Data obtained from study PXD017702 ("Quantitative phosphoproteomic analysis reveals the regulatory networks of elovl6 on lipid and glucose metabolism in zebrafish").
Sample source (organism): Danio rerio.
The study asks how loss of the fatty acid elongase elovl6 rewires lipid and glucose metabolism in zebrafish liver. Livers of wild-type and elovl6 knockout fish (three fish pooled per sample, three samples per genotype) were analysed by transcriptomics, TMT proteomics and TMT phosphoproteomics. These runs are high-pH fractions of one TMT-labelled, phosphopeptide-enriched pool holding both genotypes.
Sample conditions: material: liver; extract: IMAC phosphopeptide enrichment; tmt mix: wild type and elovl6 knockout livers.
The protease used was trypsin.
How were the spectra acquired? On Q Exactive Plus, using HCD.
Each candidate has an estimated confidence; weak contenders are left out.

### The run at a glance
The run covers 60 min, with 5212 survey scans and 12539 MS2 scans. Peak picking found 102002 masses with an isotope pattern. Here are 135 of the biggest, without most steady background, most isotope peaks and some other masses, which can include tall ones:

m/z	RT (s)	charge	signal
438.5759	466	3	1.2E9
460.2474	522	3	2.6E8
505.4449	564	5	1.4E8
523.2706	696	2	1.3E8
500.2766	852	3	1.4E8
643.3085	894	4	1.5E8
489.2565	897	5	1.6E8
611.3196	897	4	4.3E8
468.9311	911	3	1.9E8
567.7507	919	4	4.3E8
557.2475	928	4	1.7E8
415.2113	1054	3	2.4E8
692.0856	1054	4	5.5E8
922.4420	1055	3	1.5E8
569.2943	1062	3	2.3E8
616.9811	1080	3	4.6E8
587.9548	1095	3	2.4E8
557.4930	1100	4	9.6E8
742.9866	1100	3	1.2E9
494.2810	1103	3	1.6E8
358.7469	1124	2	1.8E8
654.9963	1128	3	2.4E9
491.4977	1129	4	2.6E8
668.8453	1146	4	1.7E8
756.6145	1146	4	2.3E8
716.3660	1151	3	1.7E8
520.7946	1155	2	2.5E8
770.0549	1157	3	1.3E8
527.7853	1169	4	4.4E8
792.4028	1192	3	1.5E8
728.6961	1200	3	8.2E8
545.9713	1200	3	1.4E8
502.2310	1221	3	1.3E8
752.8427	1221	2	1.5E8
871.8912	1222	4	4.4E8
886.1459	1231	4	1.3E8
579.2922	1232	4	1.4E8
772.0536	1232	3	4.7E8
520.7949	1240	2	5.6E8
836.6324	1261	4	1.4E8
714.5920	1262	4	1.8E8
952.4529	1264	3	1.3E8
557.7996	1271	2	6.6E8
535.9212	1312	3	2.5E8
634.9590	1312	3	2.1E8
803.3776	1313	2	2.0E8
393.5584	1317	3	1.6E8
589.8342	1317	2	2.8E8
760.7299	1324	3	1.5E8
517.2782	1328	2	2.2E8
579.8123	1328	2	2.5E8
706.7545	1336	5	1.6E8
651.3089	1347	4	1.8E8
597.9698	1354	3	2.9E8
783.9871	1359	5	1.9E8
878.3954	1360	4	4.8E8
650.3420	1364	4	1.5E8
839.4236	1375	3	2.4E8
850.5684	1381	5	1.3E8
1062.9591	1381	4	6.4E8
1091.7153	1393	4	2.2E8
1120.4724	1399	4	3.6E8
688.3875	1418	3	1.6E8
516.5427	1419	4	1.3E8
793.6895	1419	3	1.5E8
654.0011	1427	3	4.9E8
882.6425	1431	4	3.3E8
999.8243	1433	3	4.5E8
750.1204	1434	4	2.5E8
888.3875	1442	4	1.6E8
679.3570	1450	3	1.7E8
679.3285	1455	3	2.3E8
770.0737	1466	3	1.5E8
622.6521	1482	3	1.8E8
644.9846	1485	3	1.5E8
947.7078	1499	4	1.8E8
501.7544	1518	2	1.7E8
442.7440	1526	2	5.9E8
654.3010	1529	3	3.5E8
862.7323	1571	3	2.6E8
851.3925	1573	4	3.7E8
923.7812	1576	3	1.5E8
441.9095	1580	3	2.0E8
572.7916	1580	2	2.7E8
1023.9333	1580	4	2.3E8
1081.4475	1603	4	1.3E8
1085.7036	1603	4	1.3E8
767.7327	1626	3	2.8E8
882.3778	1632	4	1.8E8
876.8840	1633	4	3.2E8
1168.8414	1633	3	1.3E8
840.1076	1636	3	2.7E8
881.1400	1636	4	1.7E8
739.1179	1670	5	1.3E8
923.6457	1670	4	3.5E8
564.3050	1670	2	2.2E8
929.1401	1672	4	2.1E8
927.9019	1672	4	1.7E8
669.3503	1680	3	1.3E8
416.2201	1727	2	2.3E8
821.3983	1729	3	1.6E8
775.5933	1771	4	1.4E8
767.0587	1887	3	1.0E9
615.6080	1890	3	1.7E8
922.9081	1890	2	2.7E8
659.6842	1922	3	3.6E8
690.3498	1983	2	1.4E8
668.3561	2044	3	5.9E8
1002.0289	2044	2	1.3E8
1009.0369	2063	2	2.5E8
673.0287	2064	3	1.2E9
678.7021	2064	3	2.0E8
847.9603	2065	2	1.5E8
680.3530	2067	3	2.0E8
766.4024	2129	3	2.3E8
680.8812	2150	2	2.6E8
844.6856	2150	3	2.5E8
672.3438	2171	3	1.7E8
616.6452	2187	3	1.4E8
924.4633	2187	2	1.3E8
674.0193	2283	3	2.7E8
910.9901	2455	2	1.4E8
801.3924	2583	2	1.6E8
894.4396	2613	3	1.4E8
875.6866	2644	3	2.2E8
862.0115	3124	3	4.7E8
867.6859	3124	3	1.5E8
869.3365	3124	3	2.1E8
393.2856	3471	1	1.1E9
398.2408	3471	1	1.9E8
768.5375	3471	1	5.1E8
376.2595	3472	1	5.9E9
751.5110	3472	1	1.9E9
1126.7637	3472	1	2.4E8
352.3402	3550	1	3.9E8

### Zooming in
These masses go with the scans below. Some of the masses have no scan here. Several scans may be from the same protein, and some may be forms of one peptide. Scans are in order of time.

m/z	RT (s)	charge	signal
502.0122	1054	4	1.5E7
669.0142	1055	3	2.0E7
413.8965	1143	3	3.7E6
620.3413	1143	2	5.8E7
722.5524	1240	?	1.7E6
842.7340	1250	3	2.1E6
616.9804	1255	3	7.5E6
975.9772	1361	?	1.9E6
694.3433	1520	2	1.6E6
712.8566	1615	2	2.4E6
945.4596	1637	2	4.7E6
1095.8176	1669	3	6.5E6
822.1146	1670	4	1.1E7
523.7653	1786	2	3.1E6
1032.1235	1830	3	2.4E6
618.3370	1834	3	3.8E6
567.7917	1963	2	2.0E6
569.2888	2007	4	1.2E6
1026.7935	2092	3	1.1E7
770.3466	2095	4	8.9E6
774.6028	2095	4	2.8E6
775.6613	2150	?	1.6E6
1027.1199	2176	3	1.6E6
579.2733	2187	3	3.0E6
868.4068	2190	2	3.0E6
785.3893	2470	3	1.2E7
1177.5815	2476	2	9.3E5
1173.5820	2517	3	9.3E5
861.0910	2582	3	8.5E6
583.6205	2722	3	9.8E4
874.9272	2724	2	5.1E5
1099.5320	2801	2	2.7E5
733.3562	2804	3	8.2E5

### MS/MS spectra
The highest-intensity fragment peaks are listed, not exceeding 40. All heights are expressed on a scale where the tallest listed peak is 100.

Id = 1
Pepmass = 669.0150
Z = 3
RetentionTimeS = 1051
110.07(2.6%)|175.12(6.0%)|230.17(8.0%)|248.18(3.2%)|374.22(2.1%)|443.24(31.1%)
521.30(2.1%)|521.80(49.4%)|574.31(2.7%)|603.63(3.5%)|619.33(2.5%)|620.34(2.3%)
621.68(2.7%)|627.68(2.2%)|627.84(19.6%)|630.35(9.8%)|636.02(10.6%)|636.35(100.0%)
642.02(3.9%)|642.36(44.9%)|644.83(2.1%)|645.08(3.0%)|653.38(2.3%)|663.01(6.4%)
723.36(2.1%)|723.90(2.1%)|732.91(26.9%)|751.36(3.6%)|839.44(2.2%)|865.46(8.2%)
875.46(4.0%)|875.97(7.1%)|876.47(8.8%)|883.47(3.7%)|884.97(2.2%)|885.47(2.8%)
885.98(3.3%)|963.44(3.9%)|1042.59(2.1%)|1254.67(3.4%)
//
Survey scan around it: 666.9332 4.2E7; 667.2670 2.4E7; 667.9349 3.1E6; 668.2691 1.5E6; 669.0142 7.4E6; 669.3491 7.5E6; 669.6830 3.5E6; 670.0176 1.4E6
Suggested sequence: [+229.1629]-SGS[+79.9663]PLPN[+0.9840]GSHQTK[+229.1629]R (60%)
Peak identities: 110.07 imm. H, 175.12 y1, 230.17 tag ion, 374.22 b2, 443.24 b3-H3PO4, 521.80 y7^2+, 619.33 y9-NH3^2+, 627.84 y9^2+, 636.35 precursor-H3PO4^3+, 653.38 b5-H3PO4, 663.01 precursor-H2O^3+, 723.36 a5, 723.90 y11-H2O^2+, 732.91 y11^2+, 751.36 b5, 865.46 b7-H3PO4, 963.44 b7, 1042.59 y7, 1254.67 y9

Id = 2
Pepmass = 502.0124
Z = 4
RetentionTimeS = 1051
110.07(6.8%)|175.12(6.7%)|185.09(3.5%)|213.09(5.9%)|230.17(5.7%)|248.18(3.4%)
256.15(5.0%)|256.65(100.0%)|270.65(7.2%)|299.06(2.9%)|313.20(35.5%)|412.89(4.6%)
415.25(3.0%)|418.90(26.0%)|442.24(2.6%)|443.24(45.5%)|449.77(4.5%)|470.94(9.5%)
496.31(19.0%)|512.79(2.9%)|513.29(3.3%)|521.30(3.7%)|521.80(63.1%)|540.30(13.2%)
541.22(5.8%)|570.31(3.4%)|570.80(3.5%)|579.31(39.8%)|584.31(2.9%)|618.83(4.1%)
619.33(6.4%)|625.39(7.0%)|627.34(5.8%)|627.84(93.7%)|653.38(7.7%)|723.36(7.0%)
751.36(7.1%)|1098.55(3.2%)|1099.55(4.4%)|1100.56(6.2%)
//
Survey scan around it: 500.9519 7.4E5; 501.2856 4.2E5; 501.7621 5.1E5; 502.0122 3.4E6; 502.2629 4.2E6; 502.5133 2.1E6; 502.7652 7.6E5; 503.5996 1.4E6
Suggested sequence: [+229.1629]-SGS[+79.9663]PLPN[+0.9840]GSHQTK[+229.1629]R (90%)
Peak identities: 110.07 imm. H, 175.12 y1, 185.09 int. PN[+0.9840]-CO, 213.09 int. PN[+0.9840], 230.17 tag ion, 418.90 y9^3+, 443.24 b3-H3PO4, 449.77 y5^2+, 512.79 y7-H2O^2+, 513.29 y7-NH3^2+, 521.80 y7^2+, 540.30 b4-H3PO4, 541.22 b3, 570.31 y8-H2O^2+, 570.80 y8-NH3^2+, 579.31 y8^2+, 618.83 y9-H2O^2+, 619.33 y9-NH3^2+, 627.84 y9^2+, 653.38 b5-H3PO4, 723.36 a5, 751.36 b5

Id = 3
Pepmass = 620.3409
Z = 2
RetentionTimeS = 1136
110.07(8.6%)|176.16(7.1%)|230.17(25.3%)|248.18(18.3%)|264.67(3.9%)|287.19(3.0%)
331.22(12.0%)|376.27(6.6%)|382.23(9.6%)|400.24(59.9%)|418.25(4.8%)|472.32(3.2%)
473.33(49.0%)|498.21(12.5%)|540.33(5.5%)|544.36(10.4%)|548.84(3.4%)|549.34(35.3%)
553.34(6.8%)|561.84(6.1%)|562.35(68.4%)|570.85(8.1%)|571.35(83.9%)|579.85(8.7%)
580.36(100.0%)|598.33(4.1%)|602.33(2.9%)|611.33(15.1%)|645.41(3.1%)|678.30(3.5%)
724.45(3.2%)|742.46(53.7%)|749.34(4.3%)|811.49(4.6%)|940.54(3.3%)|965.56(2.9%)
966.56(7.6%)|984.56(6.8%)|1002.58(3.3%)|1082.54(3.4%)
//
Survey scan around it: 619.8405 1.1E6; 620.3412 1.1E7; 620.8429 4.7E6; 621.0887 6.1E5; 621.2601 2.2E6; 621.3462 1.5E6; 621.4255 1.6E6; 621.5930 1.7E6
Suggested sequence: [+229.1629]-TS[+79.9663]PTAPK[+229.1629] (99%)
Peak identities: 230.17 tag ion, 331.22 b1, 376.27 y1, 400.24 b2-H3PO4, 473.33 y2, 498.21 b2, 544.36 y3, 571.35 precursor-H3PO4^2+, 611.33 precursor-H2O^2+, 645.41 y4, 678.30 b4-H2O, 724.45 y5-H2O, 742.46 y5, 749.34 b5-H2O, 811.49 y6-H3PO4

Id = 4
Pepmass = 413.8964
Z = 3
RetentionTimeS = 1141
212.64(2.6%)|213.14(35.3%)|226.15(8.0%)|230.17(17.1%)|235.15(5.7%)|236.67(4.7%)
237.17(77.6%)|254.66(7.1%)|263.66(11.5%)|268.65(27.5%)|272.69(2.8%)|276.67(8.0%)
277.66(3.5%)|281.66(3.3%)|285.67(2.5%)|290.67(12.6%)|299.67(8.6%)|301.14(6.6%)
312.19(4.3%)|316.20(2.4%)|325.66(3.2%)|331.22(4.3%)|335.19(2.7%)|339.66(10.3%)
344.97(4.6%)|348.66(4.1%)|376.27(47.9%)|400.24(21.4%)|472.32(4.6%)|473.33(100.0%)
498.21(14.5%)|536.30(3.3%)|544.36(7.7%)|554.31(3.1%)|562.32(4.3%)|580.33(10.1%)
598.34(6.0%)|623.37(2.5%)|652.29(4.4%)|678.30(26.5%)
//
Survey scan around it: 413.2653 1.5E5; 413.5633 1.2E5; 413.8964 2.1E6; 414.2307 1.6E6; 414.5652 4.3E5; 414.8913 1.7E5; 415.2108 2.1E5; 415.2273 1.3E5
The same neutral mass as scan 3, in a different charge state and at about the same time. Shared peaks include that scan's b1, b2, y1, y2 and y3.
Suggested sequence: [+229.1629]-TS[+79.9663]PTAPK[+229.1629] (99%)
Peak identities: 230.17 tag ion, 237.17 y2^2+, 272.69 y3^2+, 331.22 b1, 376.27 y1, 400.24 b2-H3PO4, 473.33 y2, 498.21 b2, 544.36 y3, 598.34 b4-H3PO4, 678.30 b4-H2O

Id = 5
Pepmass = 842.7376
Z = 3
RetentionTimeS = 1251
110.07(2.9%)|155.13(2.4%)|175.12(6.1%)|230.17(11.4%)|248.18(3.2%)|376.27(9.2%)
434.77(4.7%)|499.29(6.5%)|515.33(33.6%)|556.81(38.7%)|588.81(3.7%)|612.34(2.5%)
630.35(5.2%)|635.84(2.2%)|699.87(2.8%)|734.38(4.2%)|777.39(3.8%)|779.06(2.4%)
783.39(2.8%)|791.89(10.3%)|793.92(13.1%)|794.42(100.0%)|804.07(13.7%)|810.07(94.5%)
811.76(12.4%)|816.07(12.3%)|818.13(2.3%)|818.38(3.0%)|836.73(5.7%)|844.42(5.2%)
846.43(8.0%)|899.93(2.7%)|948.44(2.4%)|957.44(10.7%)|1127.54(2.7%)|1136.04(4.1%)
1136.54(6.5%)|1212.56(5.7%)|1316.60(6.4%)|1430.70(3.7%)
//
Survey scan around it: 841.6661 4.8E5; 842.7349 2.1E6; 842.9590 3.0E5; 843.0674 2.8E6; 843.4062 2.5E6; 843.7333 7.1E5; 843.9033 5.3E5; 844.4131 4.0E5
Suggested sequence: [+229.1629]-GSK[+229.1629]HEDGTQSDS[+79.9663]EN[+0.9840]GLGLR (90%)
Peak identities: 110.07 imm. H, 175.12 y1, 230.17 tag ion, 434.77 b4^2+, 499.29 b5^2+, 515.33 y5, 556.81 b6^2+, 630.35 y6, 635.84 b8^2+, 699.87 b9^2+, 734.38 b10-H2O^2+, 791.89 b11-H2O^2+, 810.07 precursor-H3PO4^3+, 836.73 precursor-H2O^3+, 899.93 b13-H3PO4^2+, 957.44 b14-H3PO4^2+, 1127.54 b18-H3PO4^2+, 1316.60 y13-H3PO4

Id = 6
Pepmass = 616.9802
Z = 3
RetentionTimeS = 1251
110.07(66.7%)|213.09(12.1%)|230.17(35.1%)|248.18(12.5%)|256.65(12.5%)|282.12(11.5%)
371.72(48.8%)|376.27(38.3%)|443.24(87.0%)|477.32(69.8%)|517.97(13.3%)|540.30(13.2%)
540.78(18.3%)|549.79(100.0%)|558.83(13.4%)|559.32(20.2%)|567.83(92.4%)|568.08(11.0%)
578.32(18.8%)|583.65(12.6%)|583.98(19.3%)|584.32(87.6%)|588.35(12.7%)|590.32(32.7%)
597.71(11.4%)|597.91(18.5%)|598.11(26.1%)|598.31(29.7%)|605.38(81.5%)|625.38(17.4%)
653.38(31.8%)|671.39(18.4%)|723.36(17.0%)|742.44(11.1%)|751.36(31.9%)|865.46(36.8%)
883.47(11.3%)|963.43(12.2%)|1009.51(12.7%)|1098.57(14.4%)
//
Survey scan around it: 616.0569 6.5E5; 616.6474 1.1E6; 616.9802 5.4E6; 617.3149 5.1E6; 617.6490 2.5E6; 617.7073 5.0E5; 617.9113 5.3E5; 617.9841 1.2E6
Compared with scan 2, this peptide measures about 156.10 Da lighter. The peaks in common include that scan's b5. Shifted by that mass, divided by the ion's charge: scan 2's y5^2+ to 371.72 (y4^2+ here), y9^2+ to 549.79 (y8^2+ here).
Suggested sequence: [+229.1629]-SGS[+79.9663]PLPN[+0.9840]GSHQTK[+229.1629] (90%)
Peak identities: 110.07 imm. H, 213.09 int. PN[+0.9840], 230.17 tag ion, 282.12 int. GSH, 371.72 y4^2+, 376.27 y1, 443.24 b3-H3PO4, 477.32 y2, 540.30 b4-H3PO4, 540.78 y8-H2O^2+, 549.79 y8^2+, 584.32 precursor-H3PO4^3+, 588.35 y3-NH3, 605.38 y3, 653.38 b5-H3PO4, 723.36 a5, 742.44 y4, 751.36 b5, 865.46 b7-H3PO4, 963.43 b7, 1009.51 b9-H3PO4, 1098.57 y8

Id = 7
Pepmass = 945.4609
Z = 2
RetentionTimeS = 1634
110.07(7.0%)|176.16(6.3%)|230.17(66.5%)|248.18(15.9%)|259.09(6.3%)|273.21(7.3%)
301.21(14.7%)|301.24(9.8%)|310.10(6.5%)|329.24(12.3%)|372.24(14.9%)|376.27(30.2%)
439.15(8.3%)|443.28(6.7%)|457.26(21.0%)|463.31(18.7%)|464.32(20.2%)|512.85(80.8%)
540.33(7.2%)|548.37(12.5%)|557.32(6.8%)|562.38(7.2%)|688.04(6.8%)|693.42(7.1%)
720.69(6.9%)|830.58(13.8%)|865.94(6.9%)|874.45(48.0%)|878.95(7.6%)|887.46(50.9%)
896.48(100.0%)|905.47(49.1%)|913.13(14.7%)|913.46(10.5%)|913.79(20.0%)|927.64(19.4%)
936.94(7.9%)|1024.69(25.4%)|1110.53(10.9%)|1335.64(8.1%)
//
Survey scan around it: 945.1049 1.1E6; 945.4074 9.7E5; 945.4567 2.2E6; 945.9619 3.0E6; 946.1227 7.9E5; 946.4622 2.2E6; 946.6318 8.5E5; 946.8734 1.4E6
Suggested sequence: [+229.1629]-VNNTS[+79.9663]ENEMVSK[+229.1629] (50%) or [+229.1629]-VNNT[+79.9663]SENEMVSK[+229.1629] (45%)
Peak identities (best match): 230.17 tag ion, 301.24 a1, 329.24 b1, 376.27 y1, 443.28 b2, 463.31 y2, 557.32 b3, 562.38 y3, 693.42 y4, 936.94 precursor-NH3^2+

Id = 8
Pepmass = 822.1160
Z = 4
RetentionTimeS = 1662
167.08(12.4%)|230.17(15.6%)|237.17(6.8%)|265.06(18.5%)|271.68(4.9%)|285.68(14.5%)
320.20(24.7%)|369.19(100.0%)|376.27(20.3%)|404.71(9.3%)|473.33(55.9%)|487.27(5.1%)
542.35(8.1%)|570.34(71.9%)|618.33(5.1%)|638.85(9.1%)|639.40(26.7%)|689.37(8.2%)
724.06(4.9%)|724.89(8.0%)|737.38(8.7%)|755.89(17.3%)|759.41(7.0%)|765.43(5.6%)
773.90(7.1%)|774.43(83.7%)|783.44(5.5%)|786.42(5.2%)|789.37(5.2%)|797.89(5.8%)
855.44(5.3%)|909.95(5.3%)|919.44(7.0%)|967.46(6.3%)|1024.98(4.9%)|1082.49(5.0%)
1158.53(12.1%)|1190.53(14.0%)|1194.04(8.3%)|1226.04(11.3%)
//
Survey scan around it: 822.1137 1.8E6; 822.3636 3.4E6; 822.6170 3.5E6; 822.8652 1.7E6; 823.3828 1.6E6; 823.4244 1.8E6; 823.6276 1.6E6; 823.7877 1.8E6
Suggested sequence: [+229.1629]-QEGM[+15.9949]LDK[+229.1629]TAS[+79.9663]GEDDDDTDAPS[+79.9663]PK[+229.1629] (98%)
Peak identities: 230.17 tag ion, 237.17 y2^2+, 265.06 int. PS[+79.9663], 271.68 y3-H3PO4^2+, 320.20 y4-H3PO4^2+, 369.19 y4^2+, 376.27 y1, 404.71 y5^2+, 473.33 y2, 487.27 b2, 542.35 y3-H3PO4, 638.85 b7^2+, 639.40 y4-H3PO4, 689.37 b8^2+, 724.89 b9^2+, 737.38 y4, 759.41 b10-H3PO4^2+, 855.44 b6-CH4SO, 909.95 b13-H3PO4^2+, 919.44 b6, 967.46 b14-H3PO4^2+, 1024.98 b15-H3PO4^2+, 1082.49 b16-H3PO4^2+, 1190.53 b18-H3PO4^2+, 1226.04 b19-H3PO4^2+

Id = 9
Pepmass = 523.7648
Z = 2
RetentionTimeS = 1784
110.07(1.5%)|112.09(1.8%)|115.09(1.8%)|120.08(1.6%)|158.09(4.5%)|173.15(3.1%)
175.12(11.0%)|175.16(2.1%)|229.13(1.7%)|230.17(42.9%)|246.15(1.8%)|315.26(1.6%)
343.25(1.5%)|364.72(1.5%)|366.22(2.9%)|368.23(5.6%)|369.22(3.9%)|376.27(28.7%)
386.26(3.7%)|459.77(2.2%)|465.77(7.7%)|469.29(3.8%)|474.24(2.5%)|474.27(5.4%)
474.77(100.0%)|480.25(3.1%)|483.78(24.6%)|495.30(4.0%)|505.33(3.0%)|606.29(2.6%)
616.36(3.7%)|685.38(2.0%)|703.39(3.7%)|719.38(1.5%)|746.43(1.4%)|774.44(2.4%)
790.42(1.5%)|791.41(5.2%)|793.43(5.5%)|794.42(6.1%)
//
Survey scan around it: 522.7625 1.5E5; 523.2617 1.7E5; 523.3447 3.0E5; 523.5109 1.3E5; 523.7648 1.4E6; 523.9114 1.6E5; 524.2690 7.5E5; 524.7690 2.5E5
Suggested sequence: [+229.1629]-LGS[+79.9663]FSAR (99%)
Peak identities: 112.09 imm. R-NH3, 120.08 imm. F, 158.09 y1-NH3, 175.12 y1, 229.13 y2-NH3, 230.17 tag ion, 246.15 y2, 315.26 a1, 343.25 b1, 469.29 b3-H3PO4, 474.77 precursor-H3PO4^2+, 480.25 y4, 606.29 y6-H3PO4, 616.36 b4-H3PO4, 703.39 b5-H3PO4, 774.44 b6-H3PO4

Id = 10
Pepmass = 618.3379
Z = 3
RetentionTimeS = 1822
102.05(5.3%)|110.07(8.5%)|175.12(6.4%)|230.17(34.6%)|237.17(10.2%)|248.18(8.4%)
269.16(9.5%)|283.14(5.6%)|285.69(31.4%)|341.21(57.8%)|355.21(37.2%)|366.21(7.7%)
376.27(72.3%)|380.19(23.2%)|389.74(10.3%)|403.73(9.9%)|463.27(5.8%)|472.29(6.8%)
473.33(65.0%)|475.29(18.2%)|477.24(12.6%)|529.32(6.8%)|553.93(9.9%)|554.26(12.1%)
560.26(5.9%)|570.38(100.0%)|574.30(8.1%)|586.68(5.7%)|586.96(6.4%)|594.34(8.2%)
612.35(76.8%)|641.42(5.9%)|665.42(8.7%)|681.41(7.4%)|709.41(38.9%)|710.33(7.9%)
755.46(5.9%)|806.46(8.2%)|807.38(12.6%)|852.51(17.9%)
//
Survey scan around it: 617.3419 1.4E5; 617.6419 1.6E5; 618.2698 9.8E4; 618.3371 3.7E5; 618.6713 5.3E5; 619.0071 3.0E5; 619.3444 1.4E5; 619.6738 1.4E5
Suggested sequence: [+229.1629]-LEGT[+79.9663]PPPPGQPPK[+229.1629] (99%)
Peak identities: 102.05 imm. E, 230.17 tag ion, 237.17 y2^2+, 283.14 int. PGQ, 285.69 y3^2+, 341.21 y4-NH3^2+, 376.27 y1, 380.19 int. PPGQ, 472.29 b2, 473.33 y2, 475.29 y7^2+, 477.24 int. PPPGQ, 529.32 b3, 570.38 y3, 574.30 int. PPPPGQ, 612.35 b4-H3PO4, 681.41 y4-NH3, 709.41 b5-H3PO4, 710.33 b4, 755.46 y5, 806.46 b6-H3PO4, 807.38 b5, 852.51 y6

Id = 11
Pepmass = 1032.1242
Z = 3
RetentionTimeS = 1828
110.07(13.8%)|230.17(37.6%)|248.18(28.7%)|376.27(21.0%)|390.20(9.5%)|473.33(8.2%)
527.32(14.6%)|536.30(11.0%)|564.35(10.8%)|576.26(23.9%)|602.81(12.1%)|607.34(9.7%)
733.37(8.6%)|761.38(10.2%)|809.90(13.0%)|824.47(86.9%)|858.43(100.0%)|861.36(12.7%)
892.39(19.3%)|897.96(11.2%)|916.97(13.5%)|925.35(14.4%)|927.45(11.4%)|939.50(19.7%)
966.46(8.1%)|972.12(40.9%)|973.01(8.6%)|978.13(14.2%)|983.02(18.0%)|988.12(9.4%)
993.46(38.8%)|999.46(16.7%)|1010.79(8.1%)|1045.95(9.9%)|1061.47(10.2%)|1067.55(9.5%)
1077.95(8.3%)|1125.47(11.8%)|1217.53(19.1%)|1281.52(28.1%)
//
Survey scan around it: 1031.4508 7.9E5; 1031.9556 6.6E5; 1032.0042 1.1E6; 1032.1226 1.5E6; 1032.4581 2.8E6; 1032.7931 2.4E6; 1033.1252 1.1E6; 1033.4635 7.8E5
Suggested sequence: [+229.1629]-C[+57.0215]ADM[+15.9949]SDLSSS[+79.9663]PPGPYHQDPYSTK[+229.1629] (85%) or [+229.1629]-C[+57.0215]ADM[+15.9949]SDLSS[+79.9663]SPPGPYHQDPYSTK[+229.1629] (10%)
Peak identities (best match): 110.07 imm. H, 230.17 tag ion, 376.27 y1, 390.20 b1, 564.35 y3, 576.26 b3, 602.81 y8^2+, 761.38 y11^2+, 809.90 y12^2+, 824.47 y5, 858.43 y13^2+, 861.36 b6-CH4SO, 925.35 b6, 939.50 y6, 999.46 precursor-H3PO4^3+, 1010.79 precursor-CH4SO^3+, 1061.47 b8-CH4SO, 1067.55 y7, 1125.47 b8, 1281.52 b10-H3PO4

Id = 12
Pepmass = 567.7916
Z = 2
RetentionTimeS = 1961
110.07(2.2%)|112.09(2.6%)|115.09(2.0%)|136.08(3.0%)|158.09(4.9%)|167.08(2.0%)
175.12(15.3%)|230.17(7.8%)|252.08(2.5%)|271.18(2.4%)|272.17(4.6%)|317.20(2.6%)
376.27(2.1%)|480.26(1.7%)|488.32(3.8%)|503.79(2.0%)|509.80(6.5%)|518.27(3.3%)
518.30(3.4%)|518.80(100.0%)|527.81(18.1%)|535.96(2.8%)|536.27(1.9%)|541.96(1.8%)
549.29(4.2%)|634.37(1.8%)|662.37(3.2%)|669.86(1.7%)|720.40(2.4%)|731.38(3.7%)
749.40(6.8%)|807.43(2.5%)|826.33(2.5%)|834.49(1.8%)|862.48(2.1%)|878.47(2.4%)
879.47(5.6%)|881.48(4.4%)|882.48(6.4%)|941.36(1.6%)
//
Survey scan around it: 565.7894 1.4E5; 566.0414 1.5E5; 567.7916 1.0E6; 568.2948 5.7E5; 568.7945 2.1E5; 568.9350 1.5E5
Suggested sequence: [+229.1629]-SYS[+79.9663]LSLR (50%) or [+229.1629]-SYS[+79.9663]LSIR (50%)
Peak identities (best match): 112.09 imm. R-NH3, 136.08 imm. Y, 158.09 y1-NH3, 175.12 y1, 230.17 tag ion, 271.18 y2-NH3, 317.20 b1, 480.26 b2, 488.32 y4, 518.80 precursor-H3PO4^2+, 549.29 b3-H3PO4, 662.37 b4-H3PO4, 720.40 y6-H3PO4, 749.40 b5-H3PO4, 862.48 b6-H3PO4

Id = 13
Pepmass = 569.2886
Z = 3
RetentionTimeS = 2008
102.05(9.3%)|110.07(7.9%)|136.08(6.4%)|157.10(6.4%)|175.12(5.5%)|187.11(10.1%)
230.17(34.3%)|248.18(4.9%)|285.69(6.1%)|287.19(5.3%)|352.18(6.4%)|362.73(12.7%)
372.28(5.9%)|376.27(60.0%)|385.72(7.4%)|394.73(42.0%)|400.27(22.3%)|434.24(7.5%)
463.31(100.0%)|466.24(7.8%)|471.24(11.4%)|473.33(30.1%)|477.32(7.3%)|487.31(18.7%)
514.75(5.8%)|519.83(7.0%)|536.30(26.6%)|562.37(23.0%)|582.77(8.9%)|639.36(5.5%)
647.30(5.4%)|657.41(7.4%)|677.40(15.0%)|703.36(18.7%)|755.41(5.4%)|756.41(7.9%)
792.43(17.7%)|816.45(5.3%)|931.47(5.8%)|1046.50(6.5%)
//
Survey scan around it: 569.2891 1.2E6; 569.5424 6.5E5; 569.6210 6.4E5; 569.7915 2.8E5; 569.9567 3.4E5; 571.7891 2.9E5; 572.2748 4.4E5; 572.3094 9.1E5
Suggested sequence: [+229.1629]-GISM[+15.9949]S[+79.9663]LDDVSK[+229.1629] (98%)
Peak identities: 187.11 int. VS, 230.17 tag ion, 287.19 b1, 372.28 a2, 376.27 y1, 400.27 b2, 463.31 y2, 487.31 b3, 562.37 y3, 677.40 y4, 703.36 b5-H3PO4, 792.43 y5, 816.45 b6-H3PO4, 931.47 b7-H3PO4, 1046.50 b8-H3PO4

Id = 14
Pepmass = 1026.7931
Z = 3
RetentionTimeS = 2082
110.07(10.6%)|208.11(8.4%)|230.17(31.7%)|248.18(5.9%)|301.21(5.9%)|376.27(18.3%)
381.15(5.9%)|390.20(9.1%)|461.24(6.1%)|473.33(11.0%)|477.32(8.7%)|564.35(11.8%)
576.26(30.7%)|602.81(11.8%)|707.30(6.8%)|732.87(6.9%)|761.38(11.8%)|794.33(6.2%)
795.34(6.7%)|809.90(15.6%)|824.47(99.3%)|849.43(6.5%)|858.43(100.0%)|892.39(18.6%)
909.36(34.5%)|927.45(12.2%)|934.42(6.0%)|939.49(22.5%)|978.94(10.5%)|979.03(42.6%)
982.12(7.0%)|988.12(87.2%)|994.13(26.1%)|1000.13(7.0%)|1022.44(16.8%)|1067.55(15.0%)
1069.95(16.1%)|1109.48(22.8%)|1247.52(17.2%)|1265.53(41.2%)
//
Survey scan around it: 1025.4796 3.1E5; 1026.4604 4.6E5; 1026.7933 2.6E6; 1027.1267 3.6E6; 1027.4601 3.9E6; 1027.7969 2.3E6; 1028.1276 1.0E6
Relative to scan 11, the neutral mass is about 15.99 Da lighter. Shared peaks include that scan's y3, y5, y6, y7, y8^2+, y11^2+, y12^2+ and y13^2+. Shifted by that mass: scan 11's b6 to 909.36, b8 to 1109.48.
Suggested sequence: [+229.1629]-C[+57.0215]ADMSDLSSS[+79.9663]PPGPYHQDPYSTK[+229.1629] (90%) or [+229.1629]-C[+57.0215]ADMSDLSS[+79.9663]SPPGPYHQDPYSTK[+229.1629] (10%)
Peak identities (best match): 110.07 imm. H, 230.17 tag ion, 376.27 y1, 381.15 int. HQD, 390.20 b1, 461.24 b2, 477.32 y2, 564.35 y3, 576.26 b3, 602.81 y8^2+, 707.30 b4, 732.87 y10^2+, 761.38 y11^2+, 794.33 b5, 809.90 y12^2+, 824.47 y5, 849.43 y13-H2O^2+, 858.43 y13^2+, 909.36 b6, 939.49 y6, 994.13 precursor-H3PO4^3+, 1022.44 b7, 1067.55 y7, 1109.48 b8, 1265.53 b10-H3PO4

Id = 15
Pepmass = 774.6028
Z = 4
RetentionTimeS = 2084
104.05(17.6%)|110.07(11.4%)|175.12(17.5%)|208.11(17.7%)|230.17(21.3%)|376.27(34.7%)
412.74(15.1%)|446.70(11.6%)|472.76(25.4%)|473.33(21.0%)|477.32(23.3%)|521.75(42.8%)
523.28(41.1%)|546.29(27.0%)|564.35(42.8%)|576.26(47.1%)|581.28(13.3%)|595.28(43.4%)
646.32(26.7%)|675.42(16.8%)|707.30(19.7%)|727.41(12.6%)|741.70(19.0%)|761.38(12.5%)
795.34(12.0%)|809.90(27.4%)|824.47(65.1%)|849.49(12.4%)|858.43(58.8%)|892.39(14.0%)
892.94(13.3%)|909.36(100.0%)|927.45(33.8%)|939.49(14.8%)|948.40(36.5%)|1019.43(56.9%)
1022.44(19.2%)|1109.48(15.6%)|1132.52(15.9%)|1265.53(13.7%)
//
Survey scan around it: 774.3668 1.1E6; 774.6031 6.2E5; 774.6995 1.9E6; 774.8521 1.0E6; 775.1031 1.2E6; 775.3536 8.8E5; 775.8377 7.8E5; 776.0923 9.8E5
Suggested sequence: [+229.1629]-C[+57.0215]ADM[+15.9949]SDLSSS[+79.9663]PPGPYHQDPYSTK[+229.1629] isolated at M+1 (50%) or [+229.1629]-C[+57.0215]ADM[+15.9949]S[+79.9663]DLSSSPPGPYHQDPYSTK[+229.1629] isolated at M+1 (30%) or [+229.1629]-C[+57.0215]ADM[+15.9949]SDLS[+79.9663]SSPPGPYHQDPYSTK[+229.1629] isolated at M+1 (5%)
Peak identities (best match): 104.05 imm. M, 110.07 imm. H, 230.17 tag ion, 376.27 y1, 412.74 y5^2+, 477.32 y2, 564.35 y3, 576.26 b3, 727.41 y4, 761.38 y11^2+, 809.90 y12^2+, 824.47 y5, 858.43 y13^2+, 892.94 y14-H3PO4^2+, 939.49 y6

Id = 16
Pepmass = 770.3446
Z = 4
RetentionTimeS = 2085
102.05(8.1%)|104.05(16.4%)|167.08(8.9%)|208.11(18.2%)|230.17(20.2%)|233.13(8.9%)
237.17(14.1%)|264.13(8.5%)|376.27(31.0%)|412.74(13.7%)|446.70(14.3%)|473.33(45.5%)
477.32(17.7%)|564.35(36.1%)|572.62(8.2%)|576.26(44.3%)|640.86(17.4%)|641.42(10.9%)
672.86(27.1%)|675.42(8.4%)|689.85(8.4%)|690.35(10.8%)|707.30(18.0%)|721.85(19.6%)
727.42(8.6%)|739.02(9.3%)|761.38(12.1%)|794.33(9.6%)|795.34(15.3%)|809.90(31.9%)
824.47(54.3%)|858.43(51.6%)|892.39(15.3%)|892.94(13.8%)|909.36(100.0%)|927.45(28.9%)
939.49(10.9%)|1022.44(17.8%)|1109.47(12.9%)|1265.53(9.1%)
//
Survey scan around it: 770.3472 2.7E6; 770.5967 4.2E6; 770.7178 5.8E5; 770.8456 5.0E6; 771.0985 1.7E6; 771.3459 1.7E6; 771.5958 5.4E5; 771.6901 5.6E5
The same neutral mass as scan 14, in a different charge state and at about the same time. Shared peaks include scan 14's y1, y2, y3, y5, y6, y11^2+, y12^2+ and y13^2+.
Suggested sequence: [+229.1629]-C[+57.0215]ADMSDLSSS[+79.9663]PPGPYHQDPYSTK[+229.1629] (95%)
Peak identities: 104.05 imm. M, 230.17 tag ion, 376.27 y1, 412.74 y5^2+, 477.32 y2, 564.35 y3, 572.62 y13^3+, 576.26 b3, 707.30 b4, 727.42 y4, 761.38 y11^2+, 794.33 b5, 809.90 y12^2+, 824.47 y5, 858.43 y13^2+, 892.94 y14-H3PO4^2+, 909.36 b6, 939.49 y6, 1022.44 b7, 1109.47 b8, 1265.53 b10-H3PO4

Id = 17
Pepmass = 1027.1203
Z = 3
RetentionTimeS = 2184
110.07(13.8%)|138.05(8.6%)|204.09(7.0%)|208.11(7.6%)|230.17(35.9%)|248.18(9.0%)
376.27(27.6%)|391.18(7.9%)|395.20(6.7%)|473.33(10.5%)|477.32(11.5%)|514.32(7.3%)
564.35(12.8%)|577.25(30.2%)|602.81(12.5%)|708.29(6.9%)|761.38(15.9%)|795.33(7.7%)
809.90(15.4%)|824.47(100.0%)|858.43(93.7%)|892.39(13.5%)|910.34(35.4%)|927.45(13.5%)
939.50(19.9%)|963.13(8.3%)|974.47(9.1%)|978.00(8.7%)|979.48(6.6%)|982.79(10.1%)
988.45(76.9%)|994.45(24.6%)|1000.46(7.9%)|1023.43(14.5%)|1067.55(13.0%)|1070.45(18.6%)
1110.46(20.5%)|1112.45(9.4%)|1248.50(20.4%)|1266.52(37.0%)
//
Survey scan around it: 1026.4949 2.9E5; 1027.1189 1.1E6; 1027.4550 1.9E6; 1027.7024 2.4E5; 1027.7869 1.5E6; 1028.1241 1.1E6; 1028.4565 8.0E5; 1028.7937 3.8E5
Suggested sequence: [+229.1629]-C[+57.0215]ADMS[+79.9663]DLSSSPPGPYHQDPYSTK[+229.1629] isolated at M+1 (65%) or [+229.1629]-C[+57.0215]ADMSDLSSS[+79.9663]PPGPYHQDPYSTK[+229.1629] isolated at M+1 (15%) or [+229.1629]-C[+57.0215]ADMSDLS[+79.9663]SSPPGPYHQDPYSTK[+229.1629] isolated at M+1 (5%)
Peak identities (best match): 110.07 imm. H, 230.17 tag ion, 376.27 y1, 477.32 y2, 564.35 y3, 602.81 y8^2+, 761.38 y11^2+, 809.90 y12^2+, 824.47 y5, 858.43 y13^2+, 939.50 y6, 1067.55 y7

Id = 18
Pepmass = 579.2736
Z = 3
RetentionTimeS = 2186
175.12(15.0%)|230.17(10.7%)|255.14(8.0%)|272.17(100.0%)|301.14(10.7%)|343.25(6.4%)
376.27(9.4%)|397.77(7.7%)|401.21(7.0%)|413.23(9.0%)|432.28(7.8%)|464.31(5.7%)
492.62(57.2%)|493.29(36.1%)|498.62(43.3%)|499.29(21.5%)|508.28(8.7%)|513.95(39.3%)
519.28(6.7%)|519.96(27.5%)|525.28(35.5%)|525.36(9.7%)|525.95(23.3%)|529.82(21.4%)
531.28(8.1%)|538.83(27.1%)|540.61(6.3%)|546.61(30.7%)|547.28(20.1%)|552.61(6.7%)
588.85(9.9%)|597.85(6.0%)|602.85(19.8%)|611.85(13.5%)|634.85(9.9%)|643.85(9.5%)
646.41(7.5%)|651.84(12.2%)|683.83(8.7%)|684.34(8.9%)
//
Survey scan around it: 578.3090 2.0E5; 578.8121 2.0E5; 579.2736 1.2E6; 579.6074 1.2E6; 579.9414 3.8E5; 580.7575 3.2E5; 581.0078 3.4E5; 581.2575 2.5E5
Suggested sequence: [+229.1629]-LLS[+79.9663]LRS[+79.9663]M[+15.9949]EEPR (99%)
Peak identities: 175.12 y1, 230.17 tag ion, 255.14 y2-NH3, 272.17 y2, 343.25 b1, 397.77 b5-H3PO4^2+, 401.21 y3, 525.36 b3-H3PO4, 546.61 precursor-H3PO4^3+, 683.83 b9-H3PO4^2+, 684.34 b9-H3PO4^2+ isotope

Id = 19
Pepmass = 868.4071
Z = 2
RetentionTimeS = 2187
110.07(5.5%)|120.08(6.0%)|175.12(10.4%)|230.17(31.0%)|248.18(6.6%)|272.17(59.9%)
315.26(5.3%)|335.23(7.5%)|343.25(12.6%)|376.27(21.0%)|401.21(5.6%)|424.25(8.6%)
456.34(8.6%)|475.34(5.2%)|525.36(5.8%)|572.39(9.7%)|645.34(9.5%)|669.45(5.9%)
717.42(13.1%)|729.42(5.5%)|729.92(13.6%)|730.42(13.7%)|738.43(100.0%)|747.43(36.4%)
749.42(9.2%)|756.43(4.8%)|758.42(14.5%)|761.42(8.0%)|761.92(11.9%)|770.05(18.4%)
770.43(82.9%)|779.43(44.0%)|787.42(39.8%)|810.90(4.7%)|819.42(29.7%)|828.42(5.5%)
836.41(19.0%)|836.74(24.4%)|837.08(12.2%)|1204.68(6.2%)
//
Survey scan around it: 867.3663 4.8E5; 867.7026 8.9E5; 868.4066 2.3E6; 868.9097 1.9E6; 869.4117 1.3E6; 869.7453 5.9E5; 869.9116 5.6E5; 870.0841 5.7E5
The same neutral mass as scan 18, in a different charge state and at about the same time. Shared peaks include scan 18's b1, y1, y2 and y3.
Suggested sequence: [+229.1629]-LLS[+79.9663]LRS[+79.9663]M[+15.9949]EEPR (99%)
Peak identities: 175.12 y1, 230.17 tag ion, 272.17 y2, 315.26 a1, 343.25 b1, 401.21 y3, 456.34 b2, 525.36 b3-H3PO4, 819.42 precursor-H3PO4^2+, 836.41 precursor-CH4SO^2+

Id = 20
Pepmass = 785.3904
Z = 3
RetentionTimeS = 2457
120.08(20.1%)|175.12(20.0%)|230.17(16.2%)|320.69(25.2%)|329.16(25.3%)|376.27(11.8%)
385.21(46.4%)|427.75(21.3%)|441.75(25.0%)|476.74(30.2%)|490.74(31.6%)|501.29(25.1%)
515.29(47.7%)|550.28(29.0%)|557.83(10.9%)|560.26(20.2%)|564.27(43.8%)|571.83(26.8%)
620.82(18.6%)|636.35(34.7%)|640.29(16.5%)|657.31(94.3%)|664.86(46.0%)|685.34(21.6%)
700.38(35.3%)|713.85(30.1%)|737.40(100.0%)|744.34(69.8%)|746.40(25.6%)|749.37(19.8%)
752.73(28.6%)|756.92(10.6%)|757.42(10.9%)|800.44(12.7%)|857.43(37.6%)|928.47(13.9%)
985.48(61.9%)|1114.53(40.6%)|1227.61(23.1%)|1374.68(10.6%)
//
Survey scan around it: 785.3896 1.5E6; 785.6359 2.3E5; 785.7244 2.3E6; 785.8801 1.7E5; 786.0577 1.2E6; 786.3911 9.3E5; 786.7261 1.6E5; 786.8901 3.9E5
Suggested sequence: [+229.1629]-RQGS[+79.9663]ELFLEGALSPPC[+57.0215]QR (99%)
Peak identities: 120.08 imm. F, 175.12 y1, 230.17 tag ion, 320.69 b4-H3PO4^2+, 329.16 y5^2+, 385.21 b5-H3PO4^2+, 441.75 b6-H3PO4^2+, 490.74 b6^2+, 515.29 b7-H3PO4^2+, 560.26 y4, 564.27 b7^2+, 571.83 b8-H3PO4^2+, 620.82 b8^2+, 636.35 b9-H3PO4^2+, 640.29 y5-NH3, 657.31 y5, 664.86 b10-H3PO4^2+, 685.34 b9^2+, 700.38 b11-H3PO4^2+, 713.85 b10^2+, 744.34 y6, 749.37 b11^2+, 752.73 precursor-H3PO4^3+, 756.92 b12-H3PO4^2+, 757.42 b12-H3PO4^2+ isotope, 800.44 b13-H3PO4^2+, 857.43 y7, 928.47 y8, 985.48 y9, 1114.53 y10, 1227.61 y11, 1374.68 y12

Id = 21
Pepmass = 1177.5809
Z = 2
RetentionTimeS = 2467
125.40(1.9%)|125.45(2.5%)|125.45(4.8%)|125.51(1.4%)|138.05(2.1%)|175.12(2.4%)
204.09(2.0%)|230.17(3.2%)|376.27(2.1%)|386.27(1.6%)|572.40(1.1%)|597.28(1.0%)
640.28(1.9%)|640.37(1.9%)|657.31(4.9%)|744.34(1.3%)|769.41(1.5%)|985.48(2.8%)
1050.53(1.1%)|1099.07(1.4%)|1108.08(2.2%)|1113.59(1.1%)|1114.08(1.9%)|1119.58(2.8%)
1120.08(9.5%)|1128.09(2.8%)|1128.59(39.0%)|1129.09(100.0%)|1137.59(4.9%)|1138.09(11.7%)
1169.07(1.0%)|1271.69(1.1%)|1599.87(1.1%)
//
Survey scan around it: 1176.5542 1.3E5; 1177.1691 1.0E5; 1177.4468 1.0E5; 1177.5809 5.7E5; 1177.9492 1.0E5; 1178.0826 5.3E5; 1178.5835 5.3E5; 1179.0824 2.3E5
The same neutral mass as scan 20, at another charge and at about the same time. Shared peaks include scan 20's y1, y5, y6 and y9.
Suggested sequence: [+229.1629]-RQGS[+79.9663]ELFLEGALSPPC[+57.0215]QR (90%)
Peak identities: 175.12 y1, 230.17 tag ion, 386.27 b1, 640.28 y5-NH3, 640.37 b4-H3PO4, 657.31 y5, 744.34 y6, 769.41 b5-H3PO4, 985.48 y9, 1128.59 precursor-H3PO4^2+, 1129.09 precursor-H3PO4^2+ isotope, 1169.07 precursor-NH3^2+, 1271.69 b9-H3PO4, 1599.87 b13-H3PO4

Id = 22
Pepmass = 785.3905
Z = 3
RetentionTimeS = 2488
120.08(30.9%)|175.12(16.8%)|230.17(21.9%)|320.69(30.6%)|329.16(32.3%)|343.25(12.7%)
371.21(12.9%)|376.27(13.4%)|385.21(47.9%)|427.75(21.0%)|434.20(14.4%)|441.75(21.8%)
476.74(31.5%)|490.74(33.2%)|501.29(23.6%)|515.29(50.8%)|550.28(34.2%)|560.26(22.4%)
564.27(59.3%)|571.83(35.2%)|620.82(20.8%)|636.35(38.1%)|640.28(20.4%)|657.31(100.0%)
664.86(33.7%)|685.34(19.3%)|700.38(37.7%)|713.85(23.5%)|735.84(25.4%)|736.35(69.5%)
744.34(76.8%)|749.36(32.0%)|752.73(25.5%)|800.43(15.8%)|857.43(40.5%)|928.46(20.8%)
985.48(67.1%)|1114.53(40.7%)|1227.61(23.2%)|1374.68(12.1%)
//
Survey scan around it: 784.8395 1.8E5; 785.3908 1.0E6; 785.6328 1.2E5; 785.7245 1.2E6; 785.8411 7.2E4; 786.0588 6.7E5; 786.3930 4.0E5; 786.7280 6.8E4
The same precursor as scan 20. Shared peaks include scan 20's y5^2+, y6, y7, y8, y9, y10, y11 and y12.
Suggested sequence: [+229.1629]-RQGS[+79.9663]ELFLEGALSPPC[+57.0215]QR (99%)
Peak identities: 120.08 imm. F, 175.12 y1, 230.17 tag ion, 320.69 b4-H3PO4^2+, 329.16 y5^2+, 385.21 b5-H3PO4^2+, 434.20 b5^2+, 441.75 b6-H3PO4^2+, 490.74 b6^2+, 515.29 b7-H3PO4^2+, 560.26 y4, 564.27 b7^2+, 571.83 b8-H3PO4^2+, 620.82 b8^2+, 636.35 b9-H3PO4^2+, 640.28 y5-NH3, 657.31 y5, 664.86 b10-H3PO4^2+, 685.34 b9^2+, 700.38 b11-H3PO4^2+, 713.85 b10^2+, 744.34 y6, 749.36 b11^2+, 752.73 precursor-H3PO4^3+, 800.43 b13-H3PO4^2+, 857.43 y7, 928.46 y8, 985.48 y9, 1114.53 y10, 1227.61 y11, 1374.68 y12

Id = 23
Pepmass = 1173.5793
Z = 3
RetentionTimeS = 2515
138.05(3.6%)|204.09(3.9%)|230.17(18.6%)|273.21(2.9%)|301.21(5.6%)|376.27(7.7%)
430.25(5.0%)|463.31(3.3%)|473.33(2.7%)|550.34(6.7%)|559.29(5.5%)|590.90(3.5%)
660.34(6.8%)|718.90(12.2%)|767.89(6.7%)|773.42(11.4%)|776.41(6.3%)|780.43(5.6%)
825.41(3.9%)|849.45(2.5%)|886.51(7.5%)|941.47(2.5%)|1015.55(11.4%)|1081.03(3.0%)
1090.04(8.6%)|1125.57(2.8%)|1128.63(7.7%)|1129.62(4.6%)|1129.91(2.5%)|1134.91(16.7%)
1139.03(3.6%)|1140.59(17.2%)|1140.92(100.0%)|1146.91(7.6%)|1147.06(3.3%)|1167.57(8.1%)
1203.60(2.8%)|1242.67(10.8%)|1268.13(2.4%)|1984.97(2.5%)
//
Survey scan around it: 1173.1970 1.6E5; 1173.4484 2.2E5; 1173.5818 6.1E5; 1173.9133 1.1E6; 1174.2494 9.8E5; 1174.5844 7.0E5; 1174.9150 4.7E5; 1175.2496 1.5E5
Suggested sequence: [+229.1629]-AEETILELNPAENTDDK[+229.1629]TES[+79.9663]TESSK[+229.1629] (65%) or [+229.1629]-AEETILELNPAENTDDK[+229.1629]T[+79.9663]ESTESSK[+229.1629] (35%)
Peak identities (best match): 230.17 tag ion, 273.21 a1, 301.21 b1, 376.27 y1, 430.25 b2, 463.31 y2, 550.34 y3, 559.29 b3, 660.34 b4, 718.90 y9-H3PO4^2+, 767.89 y9^2+, 773.42 b5, 776.41 y10-H3PO4^2+, 780.43 y5, 825.41 y10^2+, 849.45 y6-H3PO4, 886.51 b6, 941.47 y13-H3PO4^2+, 1015.55 b7, 1090.04 y16-H3PO4^2+, 1128.63 b8, 1139.03 y16^2+, 1140.92 precursor-H3PO4^3+, 1147.06 y17-H3PO4^2+, 1167.57 precursor-H2O^3+, 1203.60 y18-H3PO4^2+, 1242.67 b9, 1268.13 y19-H3PO4^2+

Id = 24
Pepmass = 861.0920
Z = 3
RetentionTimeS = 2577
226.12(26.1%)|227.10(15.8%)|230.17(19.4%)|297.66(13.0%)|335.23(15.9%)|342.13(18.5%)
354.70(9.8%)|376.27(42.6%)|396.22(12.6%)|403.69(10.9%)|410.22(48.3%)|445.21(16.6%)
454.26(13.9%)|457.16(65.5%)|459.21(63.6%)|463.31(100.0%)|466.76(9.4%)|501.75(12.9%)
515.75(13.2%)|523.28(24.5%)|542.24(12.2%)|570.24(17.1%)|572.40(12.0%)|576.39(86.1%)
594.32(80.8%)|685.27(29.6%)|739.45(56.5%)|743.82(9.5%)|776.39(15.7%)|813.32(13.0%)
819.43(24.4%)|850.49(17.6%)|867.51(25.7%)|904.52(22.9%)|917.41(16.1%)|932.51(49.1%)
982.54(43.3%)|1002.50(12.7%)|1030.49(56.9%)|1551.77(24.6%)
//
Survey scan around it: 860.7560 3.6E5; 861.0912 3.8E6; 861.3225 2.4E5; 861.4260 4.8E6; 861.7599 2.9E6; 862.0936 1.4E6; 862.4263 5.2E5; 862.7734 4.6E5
Suggested sequence: [+229.1629]-SHS[+79.9663]APQIPEDDIDQYLSK[+229.1629] (98%)
Peak identities: 226.12 int. PQ, 227.10 int. PE, 230.17 tag ion, 297.66 b4-H3PO4^2+, 342.13 int. PED, 376.27 y1, 410.22 b6-H3PO4^2+, 454.26 b2, 457.16 int. PEDD, 459.21 b6^2+, 463.31 y2, 466.76 b7-H3PO4^2+, 515.75 b7^2+, 523.28 b3-H3PO4, 570.24 int. PEDDI, 576.39 y3, 594.32 b4-H3PO4, 685.27 int. PEDDID, 739.45 y4, 743.82 b11^2+, 776.39 y11^2+, 819.43 b6-H3PO4, 850.49 y5-NH3, 867.51 y5, 917.41 b6, 932.51 b7-H3PO4, 982.54 y6, 1002.50 a7, 1030.49 b7, 1551.77 y11

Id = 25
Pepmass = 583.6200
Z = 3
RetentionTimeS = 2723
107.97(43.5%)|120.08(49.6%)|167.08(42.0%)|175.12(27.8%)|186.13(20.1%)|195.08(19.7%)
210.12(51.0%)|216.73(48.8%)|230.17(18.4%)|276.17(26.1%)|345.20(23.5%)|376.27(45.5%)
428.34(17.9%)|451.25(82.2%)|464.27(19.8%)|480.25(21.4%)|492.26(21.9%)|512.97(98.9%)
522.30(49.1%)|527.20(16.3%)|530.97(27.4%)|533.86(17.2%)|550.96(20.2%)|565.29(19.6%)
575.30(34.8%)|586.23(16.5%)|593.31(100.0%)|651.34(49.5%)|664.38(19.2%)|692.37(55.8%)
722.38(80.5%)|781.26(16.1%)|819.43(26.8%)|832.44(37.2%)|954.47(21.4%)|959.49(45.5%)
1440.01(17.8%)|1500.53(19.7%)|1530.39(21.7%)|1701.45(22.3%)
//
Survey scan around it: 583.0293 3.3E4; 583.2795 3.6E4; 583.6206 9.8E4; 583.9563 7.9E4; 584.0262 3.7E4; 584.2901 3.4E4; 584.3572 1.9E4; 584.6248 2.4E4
Suggested sequence: [+229.1629]-DFTVAS[+79.9663]PAEFVTR (99%)
Peak identities: 120.08 imm. F, 175.12 y1, 230.17 tag ion, 276.17 y2, 345.20 b1, 464.27 a2, 480.25 y9-H3PO4^2+, 492.26 b2, 522.30 y4, 550.96 precursor-H3PO4^3+, 575.30 b3-H2O, 593.31 b3, 651.34 y5, 664.38 a4, 692.37 b4, 722.38 y6, 819.43 y7, 832.44 b6-H3PO4, 959.49 y9-H3PO4

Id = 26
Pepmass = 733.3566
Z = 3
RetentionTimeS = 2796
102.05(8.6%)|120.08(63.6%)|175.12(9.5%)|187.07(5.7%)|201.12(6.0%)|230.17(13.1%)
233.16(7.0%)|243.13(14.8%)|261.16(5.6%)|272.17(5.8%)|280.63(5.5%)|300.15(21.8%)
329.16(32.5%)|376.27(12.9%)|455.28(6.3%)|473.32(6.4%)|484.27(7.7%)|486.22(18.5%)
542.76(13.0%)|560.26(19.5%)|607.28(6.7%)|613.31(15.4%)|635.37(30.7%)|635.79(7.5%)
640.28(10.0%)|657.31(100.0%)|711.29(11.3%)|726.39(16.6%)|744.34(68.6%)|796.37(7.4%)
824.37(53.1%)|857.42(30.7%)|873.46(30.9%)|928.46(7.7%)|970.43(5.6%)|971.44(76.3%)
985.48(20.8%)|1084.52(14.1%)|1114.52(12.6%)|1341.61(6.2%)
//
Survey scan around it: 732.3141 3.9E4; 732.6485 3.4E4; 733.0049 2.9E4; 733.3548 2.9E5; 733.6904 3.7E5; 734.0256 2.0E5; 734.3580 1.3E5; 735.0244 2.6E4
Compared with scan 21, the neutral mass is about 156.10 Da lighter. The peaks in common include that scan's y1, y5, y6 and y9.
Suggested sequence: [+229.1629]-QGS[+79.9663]ELFLEGALSPPC[+57.0215]QR (99%)
Peak identities: 102.05 imm. E, 120.08 imm. F, 175.12 y1, 187.07 int. EG, 201.12 int. LS, 230.17 tag ion, 233.16 int. LF-CO, 243.13 int. EL, 261.16 int. LF, 280.63 y4^2+, 300.15 int. LEG, 329.16 y5^2+, 484.27 b3-H3PO4, 560.26 y4, 613.31 b4-H3PO4, 640.28 y5-NH3, 657.31 y5, 711.29 b4, 726.39 b5-H3PO4, 744.34 y6, 796.37 a5, 824.37 b5, 857.42 y7, 873.46 b6-H3PO4, 928.46 y8, 971.44 b6, 985.48 y9, 1084.52 b7, 1114.52 y10, 1341.61 b10

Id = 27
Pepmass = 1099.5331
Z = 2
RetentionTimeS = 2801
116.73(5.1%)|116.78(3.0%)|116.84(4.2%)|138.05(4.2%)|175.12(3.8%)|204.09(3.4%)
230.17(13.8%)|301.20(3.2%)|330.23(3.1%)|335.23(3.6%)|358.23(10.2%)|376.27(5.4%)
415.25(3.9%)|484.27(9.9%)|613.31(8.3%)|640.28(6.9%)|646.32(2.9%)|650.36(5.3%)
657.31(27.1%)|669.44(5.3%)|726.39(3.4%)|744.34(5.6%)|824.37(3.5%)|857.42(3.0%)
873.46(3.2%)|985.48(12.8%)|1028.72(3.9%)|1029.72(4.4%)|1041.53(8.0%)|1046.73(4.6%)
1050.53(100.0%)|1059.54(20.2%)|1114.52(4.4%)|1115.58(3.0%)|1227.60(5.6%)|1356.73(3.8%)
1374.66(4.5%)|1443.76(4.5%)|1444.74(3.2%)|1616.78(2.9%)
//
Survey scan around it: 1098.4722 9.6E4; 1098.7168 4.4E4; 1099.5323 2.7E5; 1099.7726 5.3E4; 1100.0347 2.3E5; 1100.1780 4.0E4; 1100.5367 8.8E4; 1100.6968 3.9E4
The same neutral mass as scan 26, at another charge and at about the same time. Shared peaks include that scan's b5, y1, y5, y6, y7, y9 and y10.
Suggested sequence: [+229.1629]-QGS[+79.9663]ELFLEGALSPPC[+57.0215]QR (99%)
Peak identities: 175.12 y1, 230.17 tag ion, 330.23 a1, 358.23 b1, 415.25 b2, 484.27 b3-H3PO4, 613.31 b4-H3PO4, 640.28 y5-NH3, 657.31 y5, 726.39 b5-H3PO4, 744.34 y6, 824.37 b5, 857.42 y7, 873.46 b6-H3PO4, 985.48 y9, 1050.53 precursor-H3PO4^2+, 1114.52 y10, 1115.58 b8-H3PO4, 1227.60 y11, 1356.73 b11-H3PO4, 1374.66 y12, 1443.76 b12-H3PO4, 1616.78 y14

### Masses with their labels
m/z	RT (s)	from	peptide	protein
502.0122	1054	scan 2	[+229.1629]-SGS[+79.9663]PLPN[+0.9840]GSHQTK[+229.1629]R	si:ch211-288g17.3
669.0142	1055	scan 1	[+229.1629]-SGS[+79.9663]PLPN[+0.9840]GSHQTK[+229.1629]R (uncertain)	si:ch211-288g17.3, if the peptide is right
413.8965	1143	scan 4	[+229.1629]-TS[+79.9663]PTAPK[+229.1629]	cep170aa
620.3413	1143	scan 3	[+229.1629]-TS[+79.9663]PTAPK[+229.1629]	cep170aa
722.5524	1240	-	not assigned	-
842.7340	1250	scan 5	[+229.1629]-GSK[+229.1629]HEDGTQSDS[+79.9663]EN[+0.9840]GLGLR	cep170aa
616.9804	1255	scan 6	[+229.1629]-SGS[+79.9663]PLPN[+0.9840]GSHQTK[+229.1629]	si:ch211-288g17.3
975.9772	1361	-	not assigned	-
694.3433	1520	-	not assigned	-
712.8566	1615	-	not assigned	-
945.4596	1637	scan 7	[+229.1629]-VNNTS[+79.9663]ENEMVSK[+229.1629] (site uncertain)	si:ch211-288g17.3
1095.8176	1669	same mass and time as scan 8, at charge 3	[+229.1629]-QEGM[+15.9949]LDK[+229.1629]TAS[+79.9663]GEDDDDTDAPS[+79.9663]PK[+229.1629]	si:ch211-288g17.3
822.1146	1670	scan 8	[+229.1629]-QEGM[+15.9949]LDK[+229.1629]TAS[+79.9663]GEDDDDTDAPS[+79.9663]PK[+229.1629]	si:ch211-288g17.3
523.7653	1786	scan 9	[+229.1629]-LGS[+79.9663]FSAR	cep170aa
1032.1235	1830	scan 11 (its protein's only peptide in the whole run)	[+229.1629]-C[+57.0215]ADM[+15.9949]SDLSSS[+79.9663]PPGPYHQDPYSTK[+229.1629] (site uncertain)	prkab1b (rests on one peptide)
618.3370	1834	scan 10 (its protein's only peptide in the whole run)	[+229.1629]-LEGT[+79.9663]PPPPGQPPK[+229.1629]	hectd4 (rests on one peptide)
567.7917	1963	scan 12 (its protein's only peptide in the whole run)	[+229.1629]-SYS[+79.9663]LSLR (I or L uncertain)	xpr1a (rests on one peptide)
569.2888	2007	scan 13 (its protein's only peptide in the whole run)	[+229.1629]-GISM[+15.9949]S[+79.9663]LDDVSK[+229.1629]	si:zfos-588f8.1 (rests on one peptide)
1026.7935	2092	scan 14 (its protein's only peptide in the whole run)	[+229.1629]-C[+57.0215]ADMSDLSSS[+79.9663]PPGPYHQDPYSTK[+229.1629] (site uncertain)	prkab1b (rests on one peptide)
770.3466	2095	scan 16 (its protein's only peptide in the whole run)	[+229.1629]-C[+57.0215]ADMSDLSSS[+79.9663]PPGPYHQDPYSTK[+229.1629]	prkab1b (rests on one peptide)
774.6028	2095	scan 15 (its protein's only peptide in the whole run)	[+229.1629]-C[+57.0215]ADM[+15.9949]SDLSSS[+79.9663]PPGPYHQDPYSTK[+229.1629] isolated at M+1 (site uncertain)	prkab1b (rests on one peptide)
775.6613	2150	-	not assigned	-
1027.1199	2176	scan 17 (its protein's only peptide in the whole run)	[+229.1629]-C[+57.0215]ADMS[+79.9663]DLSSSPPGPYHQDPYSTK[+229.1629] isolated at M+1 (site uncertain)	prkab1b (rests on one peptide)
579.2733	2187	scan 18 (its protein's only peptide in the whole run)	[+229.1629]-LLS[+79.9663]LRS[+79.9663]M[+15.9949]EEPR	zzef1 (rests on one peptide)
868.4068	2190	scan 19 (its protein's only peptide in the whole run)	[+229.1629]-LLS[+79.9663]LRS[+79.9663]M[+15.9949]EEPR	zzef1 (rests on one peptide)
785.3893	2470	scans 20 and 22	[+229.1629]-RQGS[+79.9663]ELFLEGALSPPC[+57.0215]QR	acacb
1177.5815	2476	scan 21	[+229.1629]-RQGS[+79.9663]ELFLEGALSPPC[+57.0215]QR	acacb
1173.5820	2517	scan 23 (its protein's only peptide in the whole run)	[+229.1629]-AEETILELNPAENTDDK[+229.1629]TES[+79.9663]TESSK[+229.1629] (site uncertain)	hyou1 (rests on one peptide)
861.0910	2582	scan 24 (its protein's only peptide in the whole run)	[+229.1629]-SHS[+79.9663]APQIPEDDIDQYLSK[+229.1629]	nploc4 (rests on one peptide)
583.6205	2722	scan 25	[+229.1629]-DFTVAS[+79.9663]PAEFVTR	acacb
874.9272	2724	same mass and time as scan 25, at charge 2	[+229.1629]-DFTVAS[+79.9663]PAEFVTR	acacb
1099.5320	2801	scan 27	[+229.1629]-QGS[+79.9663]ELFLEGALSPPC[+57.0215]QR	acacb
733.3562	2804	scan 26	[+229.1629]-QGS[+79.9663]ELFLEGALSPPC[+57.0215]QR	acacb

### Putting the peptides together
- Scans 2, 6, 7 and 8: 4 peptides of Chromosomal protein D1 (si:ch211-288g17.3, A3KPI6). These scans cover residues 8-21, 294-316 and 362-373 of its 378 residues. Scan 1 may belong here too.
- Scans 3, 4, 5 and 9: 3 peptides of Centrosomal protein of 170 kDa isoform X1 (cep170aa, A0AC58H4C3). These scans cover residues 369-387, 1055-1061 and 1442-1448 of its 1505 residues.
- Scans 20, 21, 22, 25, 26 and 27: 3 peptides of Acetyl-CoA carboxylase 2 isoform X1 (acacb, A0AC58JNX1). These scans cover residues 145-157 and 1276-1293 of its 2386 residues.